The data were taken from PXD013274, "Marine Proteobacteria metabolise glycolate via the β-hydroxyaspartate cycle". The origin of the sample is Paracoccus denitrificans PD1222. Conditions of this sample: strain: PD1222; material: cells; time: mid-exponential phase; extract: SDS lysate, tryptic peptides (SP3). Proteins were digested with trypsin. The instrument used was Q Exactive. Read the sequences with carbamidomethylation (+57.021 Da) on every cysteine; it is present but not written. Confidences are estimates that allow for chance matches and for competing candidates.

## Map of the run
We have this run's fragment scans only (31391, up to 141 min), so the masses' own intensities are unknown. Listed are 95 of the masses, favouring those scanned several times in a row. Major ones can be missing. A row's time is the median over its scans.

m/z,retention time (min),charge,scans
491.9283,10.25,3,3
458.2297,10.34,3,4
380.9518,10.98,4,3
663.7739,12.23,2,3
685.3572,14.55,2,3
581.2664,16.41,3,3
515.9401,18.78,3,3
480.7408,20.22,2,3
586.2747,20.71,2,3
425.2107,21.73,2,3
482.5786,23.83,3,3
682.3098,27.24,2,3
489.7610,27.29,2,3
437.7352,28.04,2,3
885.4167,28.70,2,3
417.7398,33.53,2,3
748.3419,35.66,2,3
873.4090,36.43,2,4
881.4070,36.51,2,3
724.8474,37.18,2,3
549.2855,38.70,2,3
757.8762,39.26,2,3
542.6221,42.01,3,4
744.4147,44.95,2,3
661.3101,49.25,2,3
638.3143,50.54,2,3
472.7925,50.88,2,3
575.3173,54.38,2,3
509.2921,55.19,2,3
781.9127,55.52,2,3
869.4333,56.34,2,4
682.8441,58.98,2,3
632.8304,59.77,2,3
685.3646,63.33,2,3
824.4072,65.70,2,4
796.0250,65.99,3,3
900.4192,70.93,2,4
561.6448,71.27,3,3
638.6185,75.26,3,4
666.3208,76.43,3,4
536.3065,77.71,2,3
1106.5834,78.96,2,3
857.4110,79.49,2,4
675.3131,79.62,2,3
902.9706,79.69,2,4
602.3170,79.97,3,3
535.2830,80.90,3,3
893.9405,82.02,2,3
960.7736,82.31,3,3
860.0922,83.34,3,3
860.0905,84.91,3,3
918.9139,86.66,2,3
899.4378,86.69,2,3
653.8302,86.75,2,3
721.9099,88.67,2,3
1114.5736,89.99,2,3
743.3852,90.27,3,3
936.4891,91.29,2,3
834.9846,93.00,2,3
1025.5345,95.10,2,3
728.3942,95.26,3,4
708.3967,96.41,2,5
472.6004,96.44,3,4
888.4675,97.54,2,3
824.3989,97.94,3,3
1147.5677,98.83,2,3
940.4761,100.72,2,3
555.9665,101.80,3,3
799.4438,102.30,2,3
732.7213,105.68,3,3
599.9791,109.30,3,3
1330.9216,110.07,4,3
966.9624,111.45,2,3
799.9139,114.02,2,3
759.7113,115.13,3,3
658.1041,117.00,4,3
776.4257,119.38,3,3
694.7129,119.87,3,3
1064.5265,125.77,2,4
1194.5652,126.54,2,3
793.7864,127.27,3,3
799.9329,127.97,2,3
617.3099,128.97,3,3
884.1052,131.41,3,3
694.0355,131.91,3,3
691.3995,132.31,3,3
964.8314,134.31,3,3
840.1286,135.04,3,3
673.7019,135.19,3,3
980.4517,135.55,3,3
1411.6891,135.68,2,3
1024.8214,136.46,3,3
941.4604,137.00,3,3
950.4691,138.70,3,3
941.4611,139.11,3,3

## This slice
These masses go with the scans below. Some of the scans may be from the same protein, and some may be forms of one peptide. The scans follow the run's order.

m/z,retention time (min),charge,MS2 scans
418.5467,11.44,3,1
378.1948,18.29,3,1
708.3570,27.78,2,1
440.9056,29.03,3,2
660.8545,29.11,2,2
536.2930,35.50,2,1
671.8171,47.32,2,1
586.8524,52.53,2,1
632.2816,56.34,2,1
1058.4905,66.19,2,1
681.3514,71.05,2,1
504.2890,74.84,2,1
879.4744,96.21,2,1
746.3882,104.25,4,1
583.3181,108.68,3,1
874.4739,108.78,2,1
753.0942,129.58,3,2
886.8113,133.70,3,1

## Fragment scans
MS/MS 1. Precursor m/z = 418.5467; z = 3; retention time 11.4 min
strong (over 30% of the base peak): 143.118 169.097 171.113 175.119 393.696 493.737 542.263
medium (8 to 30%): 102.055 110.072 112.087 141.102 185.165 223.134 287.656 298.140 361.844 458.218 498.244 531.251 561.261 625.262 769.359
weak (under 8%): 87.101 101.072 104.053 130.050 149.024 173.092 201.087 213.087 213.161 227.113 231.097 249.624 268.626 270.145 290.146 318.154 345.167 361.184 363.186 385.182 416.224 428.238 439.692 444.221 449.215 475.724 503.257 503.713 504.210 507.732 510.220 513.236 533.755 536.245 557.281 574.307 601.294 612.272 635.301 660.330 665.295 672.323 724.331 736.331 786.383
Peptide: AVPAEPDENRR [very strong, 99%]
Protein: Pyridoxamine 5'-phosphate oxidase-related, FMN-binding protein (Pden_1323, A1B1N4)
Ion assignments:
* 143.118 = a2
* 542.263 = y9++
* 493.737 = y8++
* 393.696 = y6++
* 169.097 = int. PA
* 171.113 = b2
* 175.119 = y1
* 287.656 = y4++
* 361.844 = y9+++
* 141.102 = int. PA-CO
* 458.218 = y7++
* 298.140 = int. PAE
* 102.055 = imm E
* 769.359 = y6-NH3
* 223.134 = y3++
* 531.251 = b10-H2O++
* 112.087 = imm R-NH3
* 201.087 = int. AE
* 385.182 = y6-NH3++
* 449.215 = y7-H2O++
* 533.755 = y9-NH3++
* 173.092 = int. AE-CO
* 786.383 = y6
* 574.307 = y4
* 510.220 = int. PAEPD
* 612.272 = int. PDENR
* 428.238 = y3-NH3
* 557.281 = y4-NH3
* 213.087 = int. PD
* 345.167 = y5++
Probably co-isolated: SRAESIEEMHHADR (4+), giving y2 290.146, y3 361.184, b4 444.221, y4 498.244, y5 635.301

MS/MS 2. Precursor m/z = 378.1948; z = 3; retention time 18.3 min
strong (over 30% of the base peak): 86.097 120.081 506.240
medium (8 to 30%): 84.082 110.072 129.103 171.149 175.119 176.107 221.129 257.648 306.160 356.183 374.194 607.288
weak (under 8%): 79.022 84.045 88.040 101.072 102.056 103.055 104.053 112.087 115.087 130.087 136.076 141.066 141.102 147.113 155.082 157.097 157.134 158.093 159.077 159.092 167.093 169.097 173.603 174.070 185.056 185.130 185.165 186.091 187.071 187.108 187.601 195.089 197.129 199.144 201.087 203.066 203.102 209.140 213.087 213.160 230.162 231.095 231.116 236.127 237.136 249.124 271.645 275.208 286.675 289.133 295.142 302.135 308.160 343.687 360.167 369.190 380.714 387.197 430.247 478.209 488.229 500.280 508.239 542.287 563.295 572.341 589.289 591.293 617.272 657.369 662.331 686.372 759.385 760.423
Peptide: HVHPALGDMR [very strong, 99%]
Protein: Penicillin amidase (Pden_4002, A1B974)
Ion assignments:
* 86.097 = imm L/I
* 306.160 = y2
* 175.119 = y1
* 356.183 = b3-H2O
* 110.072 = imm H
* 374.194 = b3
* 591.293 = y5
* 289.133 = y2-NH3
* 104.053 = imm M
* 478.209 = y4
* 88.040 = imm D
* 237.136 = b2
* 158.093 = y1-NH3
* 236.127 = b4++
* 662.331 = y6
* 271.645 = b5++
* 112.087 = imm R-NH3
* 209.140 = a2
* 542.287 = b5
* 187.601 = b3++
* 759.385 = y7
* 231.095 = y4-NH3++

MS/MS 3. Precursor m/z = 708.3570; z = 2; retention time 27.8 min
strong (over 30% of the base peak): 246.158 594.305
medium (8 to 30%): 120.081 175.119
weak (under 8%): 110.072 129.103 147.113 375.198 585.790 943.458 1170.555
Peptide: IDPIRETTDEAR [moderate, 75%] or anything else [very weak, 25%]
Protein: Pyridoxamine 5'-phosphate oxidase-related, FMN-binding protein (Pden_1323, A1B1N4), if the peptide is right
Ion assignments:
* 594.305 = y10++
* 246.158 = y2
* 175.119 = y1
* 375.198 = y3
* 1170.555 = b10
* 585.790 = b10++

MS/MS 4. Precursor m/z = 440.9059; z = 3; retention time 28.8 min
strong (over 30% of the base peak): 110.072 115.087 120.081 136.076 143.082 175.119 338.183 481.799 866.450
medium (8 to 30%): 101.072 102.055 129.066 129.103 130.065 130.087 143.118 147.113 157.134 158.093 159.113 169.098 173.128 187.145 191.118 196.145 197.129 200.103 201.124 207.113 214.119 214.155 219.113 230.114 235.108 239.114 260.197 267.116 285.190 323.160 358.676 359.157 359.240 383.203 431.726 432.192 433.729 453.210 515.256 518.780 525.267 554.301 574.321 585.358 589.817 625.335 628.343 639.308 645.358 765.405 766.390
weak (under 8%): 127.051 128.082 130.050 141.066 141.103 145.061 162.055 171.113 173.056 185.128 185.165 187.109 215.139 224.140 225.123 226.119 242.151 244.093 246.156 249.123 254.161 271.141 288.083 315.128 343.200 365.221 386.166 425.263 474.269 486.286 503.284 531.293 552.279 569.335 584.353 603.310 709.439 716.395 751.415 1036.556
Peptide: AAAAGITHLRPAGD [very strong, 99%]
Protein: Penicillin amidase (Pden_4002, A1B974)
Ion assignments:
* 115.087 = a2
* 143.082 = b2
* 338.183 = b8-H2O++
* 110.072 = imm H
* 866.450 = y8
* 554.301 = y11++
* 628.343 = y6
* 765.405 = y7
* 433.729 = y8++
* 589.817 = y12++
* 518.780 = y10++
* 200.103 = int. AAG
* 383.203 = y7++
* 515.256 = y5
* 214.119 = b3
* 359.157 = y4
* 625.335 = y13++
* 244.093 = y3-H2O
* 242.151 = int. AGI
* 271.141 = int. AAAG
* 173.056 = y2-H2O
* 343.200 = int. AGIT
* 1036.556 = y10
* 226.119 = int. PAG

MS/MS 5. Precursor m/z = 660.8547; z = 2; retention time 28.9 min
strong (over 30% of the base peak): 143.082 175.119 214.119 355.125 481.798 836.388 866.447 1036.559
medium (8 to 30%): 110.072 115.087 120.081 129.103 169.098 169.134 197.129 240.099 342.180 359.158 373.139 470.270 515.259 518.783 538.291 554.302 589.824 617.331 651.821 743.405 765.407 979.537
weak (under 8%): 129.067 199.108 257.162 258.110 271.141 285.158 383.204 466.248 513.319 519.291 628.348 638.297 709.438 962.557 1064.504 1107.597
Same neutral mass as scan 4, in a different charge state and at about the same time. Shared peaks include that scan's y6, y7, y7++, y8, y10, y10++, y11++ and y12++.
Peptide: AAAAGITHLRPAGD [very strong, 99%]
Protein: Penicillin amidase (Pden_4002, A1B974)
Ion assignments:
* 214.119 = b3
* 866.447 = y8
* 143.082 = b2
* 1036.559 = y10
* 515.259 = y5
* 169.098 = int. PA
* 110.072 = imm H
* 765.407 = y7
* 342.180 = b5
* 115.087 = a2
* 554.302 = y11++
* 518.783 = y10++
* 589.824 = y12++
* 359.158 = y4
* 979.537 = y9
* 962.557 = b10
* 628.348 = y6
* 129.067 = int. AG
* 257.162 = a4
* 271.141 = int. AAAG
* 285.158 = b4
* 383.204 = y7++
* 1107.597 = y11

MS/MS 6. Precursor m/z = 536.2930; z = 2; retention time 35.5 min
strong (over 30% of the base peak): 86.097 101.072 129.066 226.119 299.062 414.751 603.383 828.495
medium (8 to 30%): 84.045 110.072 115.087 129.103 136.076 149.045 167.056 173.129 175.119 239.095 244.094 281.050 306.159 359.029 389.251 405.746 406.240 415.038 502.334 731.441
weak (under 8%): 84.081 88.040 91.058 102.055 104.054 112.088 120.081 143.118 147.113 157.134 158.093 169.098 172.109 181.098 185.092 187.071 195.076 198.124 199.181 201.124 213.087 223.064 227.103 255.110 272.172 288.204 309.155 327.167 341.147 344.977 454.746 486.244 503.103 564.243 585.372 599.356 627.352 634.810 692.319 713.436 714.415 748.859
Peptide: GADPQTITLR [very strong, 99%]
Protein: Penicillin amidase (Pden_4002, A1B974)
Ion assignments:
* 603.383 = y5
* 86.097 = imm L/I
* 414.751 = y7++
* 828.495 = y7
* 129.066 = b2
* 101.072 = a2
* 226.119 = int. PQ
* 175.119 = y1
* 731.441 = y6
* 389.251 = y3
* 244.094 = b3
* 502.334 = y4
* 405.746 = y7-H2O++
* 406.240 = y7-NH3++
* 84.045 = imm Q-NH3
* 185.092 = int. DP-CO
* 198.124 = int. PQ-CO
* 714.415 = y6-NH3
* 213.087 = int. DP
* 187.071 = int. AD
* 88.040 = imm D
* 341.147 = b4
* 288.204 = y2
* 112.088 = imm R-NH3
* 158.093 = y1-NH3
* 309.155 = int. PQT-H2O
* 713.436 = y6-H2O
* 327.167 = int. PQT
* 585.372 = y5-H2O

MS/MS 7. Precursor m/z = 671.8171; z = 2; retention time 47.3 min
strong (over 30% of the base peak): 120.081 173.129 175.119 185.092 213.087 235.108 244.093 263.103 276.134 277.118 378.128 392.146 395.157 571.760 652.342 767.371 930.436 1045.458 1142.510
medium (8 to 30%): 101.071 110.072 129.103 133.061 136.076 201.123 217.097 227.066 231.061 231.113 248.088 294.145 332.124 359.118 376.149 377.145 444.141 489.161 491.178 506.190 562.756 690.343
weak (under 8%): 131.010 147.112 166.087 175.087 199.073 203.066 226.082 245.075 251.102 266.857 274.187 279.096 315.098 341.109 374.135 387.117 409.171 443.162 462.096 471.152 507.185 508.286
Peptide: SLPDYDGSYAVR [very strong, 99%]
Protein: Penicillin amidase (Pden_4002, A1B974)
Ion assignments:
* 173.129 = a2
* 571.760 = y10++
* 930.436 = y8
* 1045.458 = y9
* 652.342 = y6
* 1142.510 = y10
* 767.371 = y7
* 175.119 = y1
* 201.123 = b2
* 491.178 = int. PDYD
* 136.076 = imm Y
* 376.149 = int. PDY
* 562.756 = y10-H2O++
* 274.187 = y2
* 508.286 = y4

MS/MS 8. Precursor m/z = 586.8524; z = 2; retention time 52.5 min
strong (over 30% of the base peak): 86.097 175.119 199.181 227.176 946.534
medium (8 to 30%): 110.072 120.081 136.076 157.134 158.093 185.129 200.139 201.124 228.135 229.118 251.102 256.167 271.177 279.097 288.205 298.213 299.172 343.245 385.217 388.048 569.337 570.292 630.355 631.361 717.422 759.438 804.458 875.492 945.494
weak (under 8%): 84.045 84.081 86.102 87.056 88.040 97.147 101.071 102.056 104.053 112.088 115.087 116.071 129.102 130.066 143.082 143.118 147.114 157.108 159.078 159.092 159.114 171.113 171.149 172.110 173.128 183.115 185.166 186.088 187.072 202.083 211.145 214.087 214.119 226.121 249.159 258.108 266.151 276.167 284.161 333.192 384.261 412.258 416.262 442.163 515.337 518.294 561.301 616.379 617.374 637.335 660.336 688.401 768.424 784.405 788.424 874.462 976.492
Peptide: LLAASTTVQLR [very strong, 99%]
Protein: Penicillin amidase (Pden_4002, A1B974)
Ion assignments:
* 86.097 = imm L/I
* 175.119 = y1
* 199.181 = a2
* 946.534 = y9
* 227.176 = b2
* 201.124 = int. TV
* 804.458 = y7
* 875.492 = y8
* 185.129 = int. LA
* 298.213 = b3
* 158.093 = y1-NH3
* 717.422 = y6
* 200.139 = int. VQ-CO
* 228.135 = int. VQ
* 271.177 = y2-NH3
* 157.134 = int. LA-CO
* 288.205 = y2
* 616.379 = y5
* 112.088 = imm R-NH3
* 115.087 = int. AA-CO
* 416.262 = y3
* 157.108 = y1-H2O
* 84.045 = imm Q-NH3
* 159.078 = int. AS
* 183.115 = int. TV-H2O
* 143.082 = int. AA
* 101.071 = imm Q
* 173.128 = int. TV-CO
Probably co-isolated: VVGMAGVLDSAR (2+), giving b3 256.167, y3 333.192, y5 561.301, y8 788.424, y10 976.492

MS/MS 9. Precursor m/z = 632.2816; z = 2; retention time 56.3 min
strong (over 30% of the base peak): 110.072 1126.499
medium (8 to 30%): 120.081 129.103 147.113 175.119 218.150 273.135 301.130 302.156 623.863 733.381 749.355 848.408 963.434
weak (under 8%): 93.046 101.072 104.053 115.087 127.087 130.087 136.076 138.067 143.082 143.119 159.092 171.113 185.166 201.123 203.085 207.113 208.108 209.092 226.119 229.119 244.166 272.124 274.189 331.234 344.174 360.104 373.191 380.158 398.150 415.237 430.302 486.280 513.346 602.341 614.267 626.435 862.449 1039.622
Peptide: HYDDMAGLWR [very strong, 99%]
Protein: Penicillin amidase (Pden_4002, A1B974)
Ion assignments:
* 110.072 = imm H
* 1126.499 = y9
* 963.434 = y8
* 273.135 = a2
* 301.130 = b2
* 175.119 = y1
* 733.381 = y6
* 848.408 = y7
* 136.076 = imm Y
* 203.085 = int. MA
* 143.119 = int. GL-CO
* 602.341 = y5
* 171.113 = int. GL
* 104.053 = imm M
* 159.092 = imm W
* 344.174 = y2-NH3
* 398.150 = b3-H2O
* 373.191 = int. MAGL

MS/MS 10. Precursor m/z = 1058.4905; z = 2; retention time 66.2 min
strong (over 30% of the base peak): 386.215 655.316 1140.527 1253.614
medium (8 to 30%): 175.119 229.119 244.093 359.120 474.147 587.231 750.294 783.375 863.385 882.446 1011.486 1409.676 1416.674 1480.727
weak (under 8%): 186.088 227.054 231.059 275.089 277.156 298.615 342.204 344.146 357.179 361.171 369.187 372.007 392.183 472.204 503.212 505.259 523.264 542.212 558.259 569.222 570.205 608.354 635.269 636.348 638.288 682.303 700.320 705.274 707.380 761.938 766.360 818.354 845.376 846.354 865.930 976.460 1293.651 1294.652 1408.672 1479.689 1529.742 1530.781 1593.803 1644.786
Peptide: IDDQDLYIEEVQPGDPNR [very strong, 99%]
Protein: Penicillin amidase (Pden_4002, A1B974)
Ion assignments:
* 386.215 = y3
* 655.316 = y6
* 1140.527 = y10
* 1253.614 = y11
* 1416.674 = y12
* 783.375 = y7
* 587.231 = b5
* 359.120 = int. DDQ
* 1011.486 = y9
* 882.446 = y8
* 474.147 = int. DDQD
* 863.385 = b7
* 175.119 = y1
* 229.119 = b2
* 244.093 = int. DQ
* 472.204 = b4
* 1644.786 = y14
* 700.320 = b6
* 357.179 = int. QDL
* 369.187 = y3-NH3
* 344.146 = b3
* 569.222 = b5-H2O
* 845.376 = b7-H2O
* 277.156 = int. LY
* 392.183 = int. DLY
* 682.303 = b6-H2O
* 976.460 = b8
* 570.205 = b5-NH3
* 638.288 = y6-NH3
* 846.354 = b7-NH3
* 558.259 = y5
* 231.059 = int. DD
Probably co-isolated: ANISHLADGQAVSFEIETGR (2+), giving b2 186.088, b5 523.264, b6 636.348, b7 707.380, y12 1293.651, y13 1408.672

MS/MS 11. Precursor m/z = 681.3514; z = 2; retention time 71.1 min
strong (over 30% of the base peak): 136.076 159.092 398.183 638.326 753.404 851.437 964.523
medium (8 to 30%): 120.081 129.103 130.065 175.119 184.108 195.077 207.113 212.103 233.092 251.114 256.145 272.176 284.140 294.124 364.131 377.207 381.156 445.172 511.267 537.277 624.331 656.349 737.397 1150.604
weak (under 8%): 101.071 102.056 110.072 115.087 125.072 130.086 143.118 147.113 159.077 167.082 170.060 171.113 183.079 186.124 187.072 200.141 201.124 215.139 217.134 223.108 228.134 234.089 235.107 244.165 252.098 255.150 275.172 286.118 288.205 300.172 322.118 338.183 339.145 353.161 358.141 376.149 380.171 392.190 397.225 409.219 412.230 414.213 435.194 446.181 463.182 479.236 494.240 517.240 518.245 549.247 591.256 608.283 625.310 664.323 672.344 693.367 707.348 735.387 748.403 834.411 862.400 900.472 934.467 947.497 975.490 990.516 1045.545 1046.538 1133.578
Peptide: NPWLNVTGAAYR [very strong, 99%]
Protein: Penicillin amidase (Pden_4002, A1B974)
Ion assignments:
* 851.437 = y8
* 964.523 = y9
* 159.092 = imm W
* 638.326 = y6
* 398.183 = b3
* 136.076 = imm Y
* 381.156 = b3-NH3
* 737.397 = y7
* 537.277 = y5
* 284.140 = int. PW
* 1150.604 = y10
* 175.119 = y1
* 272.176 = int. WL-CO
* 195.077 = b2-NH3
* 256.145 = int. PW-CO
* 511.267 = b4
* 184.108 = a2
* 624.331 = y11++
* 212.103 = b2
* 207.113 = int. AY-CO
* 625.310 = b5
* 380.171 = b3-H2O
* 494.240 = b4-NH3
* 947.497 = y9-NH3
* 409.219 = y3
* 397.225 = int. PWL
* 159.077 = int. TG
* 672.344 = p-H2O++
* 228.134 = int. LN
* 338.183 = y2
* 235.107 = int. AY
* 834.411 = y8-NH3
* 300.172 = int. WL
* 1133.578 = y10-NH3
* 201.124 = int. VT
* 200.141 = int. LN-CO
* 608.283 = b5-NH3
* 414.213 = int. WLN
* 707.348 = b6-NH3
* 392.190 = y3-NH3

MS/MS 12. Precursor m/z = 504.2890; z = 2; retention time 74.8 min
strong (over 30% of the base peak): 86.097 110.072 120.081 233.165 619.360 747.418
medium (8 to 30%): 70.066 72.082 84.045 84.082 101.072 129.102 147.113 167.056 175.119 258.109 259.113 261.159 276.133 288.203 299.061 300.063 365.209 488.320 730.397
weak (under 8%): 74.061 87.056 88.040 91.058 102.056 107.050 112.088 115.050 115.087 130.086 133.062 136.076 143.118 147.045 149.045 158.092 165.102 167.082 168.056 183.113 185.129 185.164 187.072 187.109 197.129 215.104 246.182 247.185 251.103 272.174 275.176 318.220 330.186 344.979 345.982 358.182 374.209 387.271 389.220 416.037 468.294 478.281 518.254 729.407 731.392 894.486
Peptide: LFQMTVLR [very strong, 99%]
Protein: Penicillin amidase (Pden_4002, A1B974)
Ion assignments:
* 86.097 = imm L/I
* 120.081 = imm F
* 747.418 = y6
* 233.165 = a2
* 619.360 = y5
* 101.072 = imm Q
* 72.082 = imm V
* 175.119 = y1
* 488.320 = y4
* 365.209 = y6-H2O++
* 288.203 = y2
* 261.159 = b2
* 84.045 = imm Q-NH3
* 730.397 = y6-NH3
* 276.133 = int. FQ
* 894.486 = y7
* 387.271 = y3
* 729.407 = y6-H2O
* 374.209 = y6++
* 389.220 = b3
* 158.092 = y1-NH3
* 112.088 = imm R-NH3
* 74.061 = imm T

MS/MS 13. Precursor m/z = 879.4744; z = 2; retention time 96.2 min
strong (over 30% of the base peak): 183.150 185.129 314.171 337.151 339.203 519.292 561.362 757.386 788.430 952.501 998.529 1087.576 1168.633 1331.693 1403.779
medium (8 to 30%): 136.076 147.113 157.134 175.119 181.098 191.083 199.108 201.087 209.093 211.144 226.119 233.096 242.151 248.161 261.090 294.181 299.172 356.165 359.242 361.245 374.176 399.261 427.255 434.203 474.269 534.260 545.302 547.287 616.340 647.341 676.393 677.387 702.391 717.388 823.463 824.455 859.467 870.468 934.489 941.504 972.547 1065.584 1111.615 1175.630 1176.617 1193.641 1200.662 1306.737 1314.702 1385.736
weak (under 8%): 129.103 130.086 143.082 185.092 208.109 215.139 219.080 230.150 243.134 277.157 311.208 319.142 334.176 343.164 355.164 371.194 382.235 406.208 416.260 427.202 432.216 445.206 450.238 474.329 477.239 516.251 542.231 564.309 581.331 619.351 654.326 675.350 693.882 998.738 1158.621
Peptide: LAEIYGIGALPADDLAR [very strong, 99%]
Protein: Penicillin amidase (Pden_4002, A1B974)
Ion assignments:
* 998.529 = y10
* 757.386 = y7
* 314.171 = b3
* 1168.633 = y12
* 339.203 = int. GALP
* 185.129 = b2
* 1331.693 = y13
* 870.468 = y8
* 175.119 = y1
* 1111.615 = y11
* 941.504 = y9
* 474.269 = y4
* 359.242 = y3
* 299.172 = int. GIGA
* 242.151 = int. IGA
* 157.134 = a2
* 647.341 = b6
* 427.255 = b4
* 399.261 = a4
* 136.076 = imm Y
* 477.239 = int. AEIY
* 334.176 = int. IYG
Probably co-isolated: EMLANIDLAATAEQLR (2+), giving b2 261.090, b3 374.176, y3 416.260, y4 545.302, y5 616.340, y6 717.388, y7 788.430, y8 859.467, y9 972.547, y10 1087.576, y11 1200.662, y12 1314.702, y13 1385.736

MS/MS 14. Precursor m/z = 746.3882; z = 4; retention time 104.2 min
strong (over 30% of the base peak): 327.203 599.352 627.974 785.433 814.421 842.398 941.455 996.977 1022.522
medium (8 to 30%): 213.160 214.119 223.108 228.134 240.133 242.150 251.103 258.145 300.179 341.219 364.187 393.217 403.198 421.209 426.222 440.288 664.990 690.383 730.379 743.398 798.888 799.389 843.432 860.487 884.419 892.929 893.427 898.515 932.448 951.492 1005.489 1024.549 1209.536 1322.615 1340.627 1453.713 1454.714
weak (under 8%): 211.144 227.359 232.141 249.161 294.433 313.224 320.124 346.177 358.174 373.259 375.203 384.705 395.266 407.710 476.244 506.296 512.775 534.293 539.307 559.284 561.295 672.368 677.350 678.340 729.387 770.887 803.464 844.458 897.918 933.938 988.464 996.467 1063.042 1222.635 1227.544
Peptide: GISYIVNLIQPTSGGEMTVAHAGFLGHGR [very strong, 99%]
Protein: Penicillin amidase (Pden_4002, A1B974)
Ion assignments:
* 941.455 = y19++
* 814.421 = y8
* 996.977 = y20-NH3++
* 627.974 = y19+++
* 842.398 = y17++
* 327.203 = int. IVN
* 1022.522 = y10
* 403.198 = b4-H2O
* 951.492 = y9
* 743.398 = y7
* 799.389 = y16++ M+1
* 932.448 = y19-H2O++
* 258.145 = b3
* 228.134 = int. NL
* 223.108 = int. SY-CO
* 214.119 = int. VN
* 798.888 = y16++
* 341.219 = int. NLI
* 251.103 = int. SY
* 426.222 = y4
* 213.160 = int. IV
* 364.187 = int. ISY
* 893.427 = y18++ M+1
* 440.288 = int. IVNL
* 240.133 = b3-H2O
* 242.150 = int. IQ
* 860.487 = b8
* 730.379 = b7-NH3
* 421.209 = b4
* 892.929 = y18++
* 884.419 = y18-NH3++
* 1005.489 = y20++
* 534.293 = b5
* 996.467 = y20-H2O++
* 539.307 = y5
* 375.203 = int. GFLG
* 729.387 = b7-H2O
* 1222.635 = y12
* 232.141 = y2
* 476.244 = y9++
* 677.350 = y13++
* 506.296 = a5
* 561.295 = y11++
* 346.177 = int. ISY-H2O

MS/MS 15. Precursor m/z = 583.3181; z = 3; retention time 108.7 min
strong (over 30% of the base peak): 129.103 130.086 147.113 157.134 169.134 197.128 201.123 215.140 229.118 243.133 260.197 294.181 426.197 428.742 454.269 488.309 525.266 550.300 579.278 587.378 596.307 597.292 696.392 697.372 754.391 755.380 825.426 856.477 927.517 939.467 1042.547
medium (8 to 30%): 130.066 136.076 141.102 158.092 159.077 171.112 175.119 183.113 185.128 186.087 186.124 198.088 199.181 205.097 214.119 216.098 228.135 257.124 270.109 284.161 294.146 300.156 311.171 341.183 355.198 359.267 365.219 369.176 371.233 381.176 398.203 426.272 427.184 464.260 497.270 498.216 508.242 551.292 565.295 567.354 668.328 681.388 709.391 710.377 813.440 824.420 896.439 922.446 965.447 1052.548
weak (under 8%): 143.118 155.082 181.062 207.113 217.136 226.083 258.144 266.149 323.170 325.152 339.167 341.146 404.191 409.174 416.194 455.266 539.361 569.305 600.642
Peptide: IEPVSGLLNAGFGQAFK [very strong, 99%]
Protein: Pyridoxamine 5'-phosphate oxidase-related, FMN-binding protein (Pden_1323, A1B1N4)
Ion assignments:
* 754.391 = y7
* 147.113 = y1
* 215.140 = a2
* 550.300 = y5
* 129.103 = y1-H2O
* 130.086 = y1-NH3
* 454.269 = int. PVSGL
* 243.133 = b2
* 825.426 = y8
* 939.467 = y9
* 697.372 = y6
* 696.392 = b7
* 294.181 = y2
* 341.183 = int. PVSG
* 284.161 = int. PVS
* 365.219 = y3
* 257.124 = int. GQA
* 183.113 = y3++
* 567.354 = int. PVSGLL
* 1052.548 = y10
* 922.446 = y9-NH3
* 565.295 = b6-H2O
* 266.149 = int. PVS-H2O
* 404.191 = int. FGQA
* 258.144 = int. SGL

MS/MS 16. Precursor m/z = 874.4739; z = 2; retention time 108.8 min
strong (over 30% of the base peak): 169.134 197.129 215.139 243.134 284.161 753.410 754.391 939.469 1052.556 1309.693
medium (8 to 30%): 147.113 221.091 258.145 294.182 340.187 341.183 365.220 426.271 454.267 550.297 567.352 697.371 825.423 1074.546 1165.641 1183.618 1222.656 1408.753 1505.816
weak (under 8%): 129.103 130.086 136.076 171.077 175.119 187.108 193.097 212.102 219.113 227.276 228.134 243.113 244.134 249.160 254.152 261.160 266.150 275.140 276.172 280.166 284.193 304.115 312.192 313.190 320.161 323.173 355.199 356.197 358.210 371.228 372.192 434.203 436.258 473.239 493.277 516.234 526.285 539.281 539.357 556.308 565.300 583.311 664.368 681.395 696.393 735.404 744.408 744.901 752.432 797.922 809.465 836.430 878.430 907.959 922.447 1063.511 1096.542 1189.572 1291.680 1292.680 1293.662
The same neutral mass as scan 15, at another charge and at about the same time. The peaks in common include scan 15's y2, y3, y5, y6, y7, y8, y9 and y10.
Peptide: IEPVSGLLNAGFGQAFK [very strong, 99%]
Protein: Pyridoxamine 5'-phosphate oxidase-related, FMN-binding protein (Pden_1323, A1B1N4)
Ion assignments:
* 169.134 = int. PV-CO
* 1309.693 = y13
* 939.469 = y9
* 197.129 = int. PV
* 1052.556 = y10
* 754.391 = y7
* 243.134 = b2
* 215.139 = a2
* 753.410 = y15++
* 284.161 = int. PVS
* 825.423 = y8
* 454.267 = int. PVSGL
* 1222.656 = y12
* 1505.816 = y15
* 341.183 = int. PVSG
* 550.297 = y5
* 567.352 = int. PVSGLL
* 147.113 = y1
* 294.182 = y2
* 697.371 = y6
* 365.220 = y3
* 1165.641 = y11
* 258.145 = int. SGL
* 340.187 = b3
* 1408.753 = y14
* 266.150 = int. PVS-H2O
* 1292.680 = y13-NH3
* 130.086 = y1-NH3
* 744.901 = y15-NH3++
* 493.277 = y4
* 129.103 = y1-H2O
* 565.300 = b6-H2O
* 922.447 = y9-NH3
* 696.393 = b7
* 583.311 = b6
* 809.465 = b8
* 526.285 = b5
* 744.408 = y15-H2O++
* 371.228 = int. SGLL
* 187.108 = int. VS
* 276.172 = y2-H2O
* 1291.680 = y13-H2O
* 219.113 = int. AF
* 228.134 = int. LN
* 312.192 = a3

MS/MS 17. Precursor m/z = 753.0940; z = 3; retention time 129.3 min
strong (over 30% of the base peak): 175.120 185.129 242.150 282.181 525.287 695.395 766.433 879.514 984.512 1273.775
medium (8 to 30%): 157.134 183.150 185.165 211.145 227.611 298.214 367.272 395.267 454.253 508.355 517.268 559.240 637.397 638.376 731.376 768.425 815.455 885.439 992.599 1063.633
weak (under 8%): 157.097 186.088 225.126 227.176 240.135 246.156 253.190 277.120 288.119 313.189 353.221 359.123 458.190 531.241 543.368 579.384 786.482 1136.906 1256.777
Peptide: IALQTDADGVPLALLAGLAAHAR [very strong, 99%]
Protein: Pyridoxamine 5'-phosphate oxidase-related, FMN-binding protein (Pden_1323, A1B1N4)
Ion assignments:
* 1273.775 = y13
* 766.433 = y8
* 185.129 = b2
* 695.395 = y7
* 879.514 = y9
* 175.120 = y1
* 282.181 = int. PLA
* 525.287 = y5
* 242.150 = int. LQ
* 984.512 = b10
* 638.376 = y6
* 454.253 = y4
* 298.214 = b3
* 157.134 = a2
* 1063.633 = y11
* 637.397 = y13++
* 885.439 = b9
* 211.145 = int. PL
* 395.267 = int. PLAL
* 992.599 = y10
* 183.150 = int. PL-CO
* 246.156 = y2
* 579.384 = int. PLALLA
* 313.189 = int. ALQ
* 288.119 = int. TDA
* 359.123 = int. DADG
* 157.097 = int. GV
* 227.176 = int. LL

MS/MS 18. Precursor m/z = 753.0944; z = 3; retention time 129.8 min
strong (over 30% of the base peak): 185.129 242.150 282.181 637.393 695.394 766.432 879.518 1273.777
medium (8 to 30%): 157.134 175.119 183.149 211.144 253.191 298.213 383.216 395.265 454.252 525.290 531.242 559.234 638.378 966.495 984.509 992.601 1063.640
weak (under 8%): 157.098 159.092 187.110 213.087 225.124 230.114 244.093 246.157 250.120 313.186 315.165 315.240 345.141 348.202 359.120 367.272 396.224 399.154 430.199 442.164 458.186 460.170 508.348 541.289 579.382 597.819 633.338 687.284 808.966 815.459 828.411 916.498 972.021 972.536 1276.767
Same precursor as scan 17. Shared peaks include scan 17's y6, y7, y8, y9, y10, y11, y13 and y13++.
Peptide: IALQTDADGVPLALLAGLAAHAR [very strong, 99%]
Protein: Pyridoxamine 5'-phosphate oxidase-related, FMN-binding protein (Pden_1323, A1B1N4)
Ion assignments:
* 1273.777 = y13
* 695.394 = y7
* 766.432 = y8
* 185.129 = b2
* 879.518 = y9
* 282.181 = int. PLA
* 242.150 = int. LQ
* 637.393 = y13++
* 525.290 = y5
* 992.601 = y10
* 157.134 = a2
* 984.509 = b10
* 1063.640 = y11
* 211.144 = int. PL
* 454.252 = y4
* 183.149 = int. PL-CO
* 298.213 = b3
* 395.265 = int. PLAL
* 638.378 = y6
* 175.119 = y1
* 383.216 = y3
* 966.495 = b10-H2O
* 313.186 = int. ALQ
* 246.157 = y2
* 508.348 = int. PLALL
* 359.120 = int. DADG
* 345.141 = int. QTD
* 157.098 = int. GV
* 972.021 = y20-NH3++
* 828.411 = b8
* 244.093 = int. ADG
* 230.114 = int. QT
* 348.202 = y7++

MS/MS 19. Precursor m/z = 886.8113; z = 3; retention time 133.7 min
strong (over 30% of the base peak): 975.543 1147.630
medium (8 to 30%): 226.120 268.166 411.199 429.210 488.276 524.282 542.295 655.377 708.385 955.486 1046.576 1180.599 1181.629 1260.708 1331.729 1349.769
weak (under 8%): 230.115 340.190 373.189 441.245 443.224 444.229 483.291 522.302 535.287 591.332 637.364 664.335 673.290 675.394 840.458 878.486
Peptide: TAAGGALLANDPQFALTAPGLWYLAR [strong, 90%]
Protein: Penicillin amidase (Pden_4002, A1B974)
Ion assignments:
* 975.543 = y8
* 1147.630 = y10
* 1046.576 = y9
* 226.120 = b3-H2O
* 708.385 = y5
* 488.276 = y8++
* 955.486 = b11
* 1260.708 = y11
* 542.295 = b7
* 411.199 = b6-H2O
* 1180.599 = b13
* 268.166 = int. PGL
* 655.377 = b8
* 524.282 = b7-H2O
* 429.210 = b6
* 637.364 = b8-H2O
* 878.486 = y7
* 373.189 = int. PQF
* 522.302 = y4
* 840.458 = b10

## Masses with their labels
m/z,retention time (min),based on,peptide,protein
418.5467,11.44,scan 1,AVPAEPDENRR,"Pyridoxamine 5'-phosphate oxidase-related, FMN-binding protein (A1B1N4)"
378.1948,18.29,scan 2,HVHPALGDMR,Penicillin amidase (A1B974)
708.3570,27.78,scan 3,IDPIRETTDEAR (uncertain),"Pyridoxamine 5'-phosphate oxidase-related, FMN-binding protein (A1B1N4), if the peptide is right"
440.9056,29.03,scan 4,AAAAGITHLRPAGD,Penicillin amidase (A1B974)
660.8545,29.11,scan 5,AAAAGITHLRPAGD,Penicillin amidase (A1B974)
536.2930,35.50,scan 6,GADPQTITLR,Penicillin amidase (A1B974)
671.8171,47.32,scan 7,SLPDYDGSYAVR,Penicillin amidase (A1B974)
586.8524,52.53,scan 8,LLAASTTVQLR,Penicillin amidase (A1B974)
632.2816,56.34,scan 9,HYDDMAGLWR,Penicillin amidase (A1B974)
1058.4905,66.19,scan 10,IDDQDLYIEEVQPGDPNR,Penicillin amidase (A1B974)
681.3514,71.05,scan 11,NPWLNVTGAAYR,Penicillin amidase (A1B974)
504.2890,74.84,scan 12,LFQMTVLR,Penicillin amidase (A1B974)
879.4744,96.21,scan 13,LAEIYGIGALPADDLAR,Penicillin amidase (A1B974)
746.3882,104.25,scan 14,GISYIVNLIQPTSGGEMTVAHAGFLGHGR,Penicillin amidase (A1B974)
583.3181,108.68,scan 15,IEPVSGLLNAGFGQAFK,"Pyridoxamine 5'-phosphate oxidase-related, FMN-binding protein (A1B1N4)"
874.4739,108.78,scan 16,IEPVSGLLNAGFGQAFK,"Pyridoxamine 5'-phosphate oxidase-related, FMN-binding protein (A1B1N4)"
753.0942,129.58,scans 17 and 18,IALQTDADGVPLALLAGLAAHAR,"Pyridoxamine 5'-phosphate oxidase-related, FMN-binding protein (A1B1N4)"
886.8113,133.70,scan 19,TAAGGALLANDPQFALTAPGLWYLAR,Penicillin amidase (A1B974)

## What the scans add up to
- Scans 1, 15, 16, 17 and 18: 3 peptides of Pyridoxamine 5'-phosphate oxidase-related, FMN-binding protein (Pden_1323, A1B1N4). These scans cover residues 44-66, 99-109 and 133-149 of its 161 residues. Scan 3 may belong here too.
- Scans 2, 4, 5, 6, 7, 8, 9, 10, 11, 12, 13, 14 and 19: 12 peptides of Penicillin amidase (Pden_4002, A1B974). These scans cover residues 33-44, 83-90, 97-113, 183-193, 271-296, 332-349, 370-379, 703-753, 780-789 and 805-818 of its 818 residues.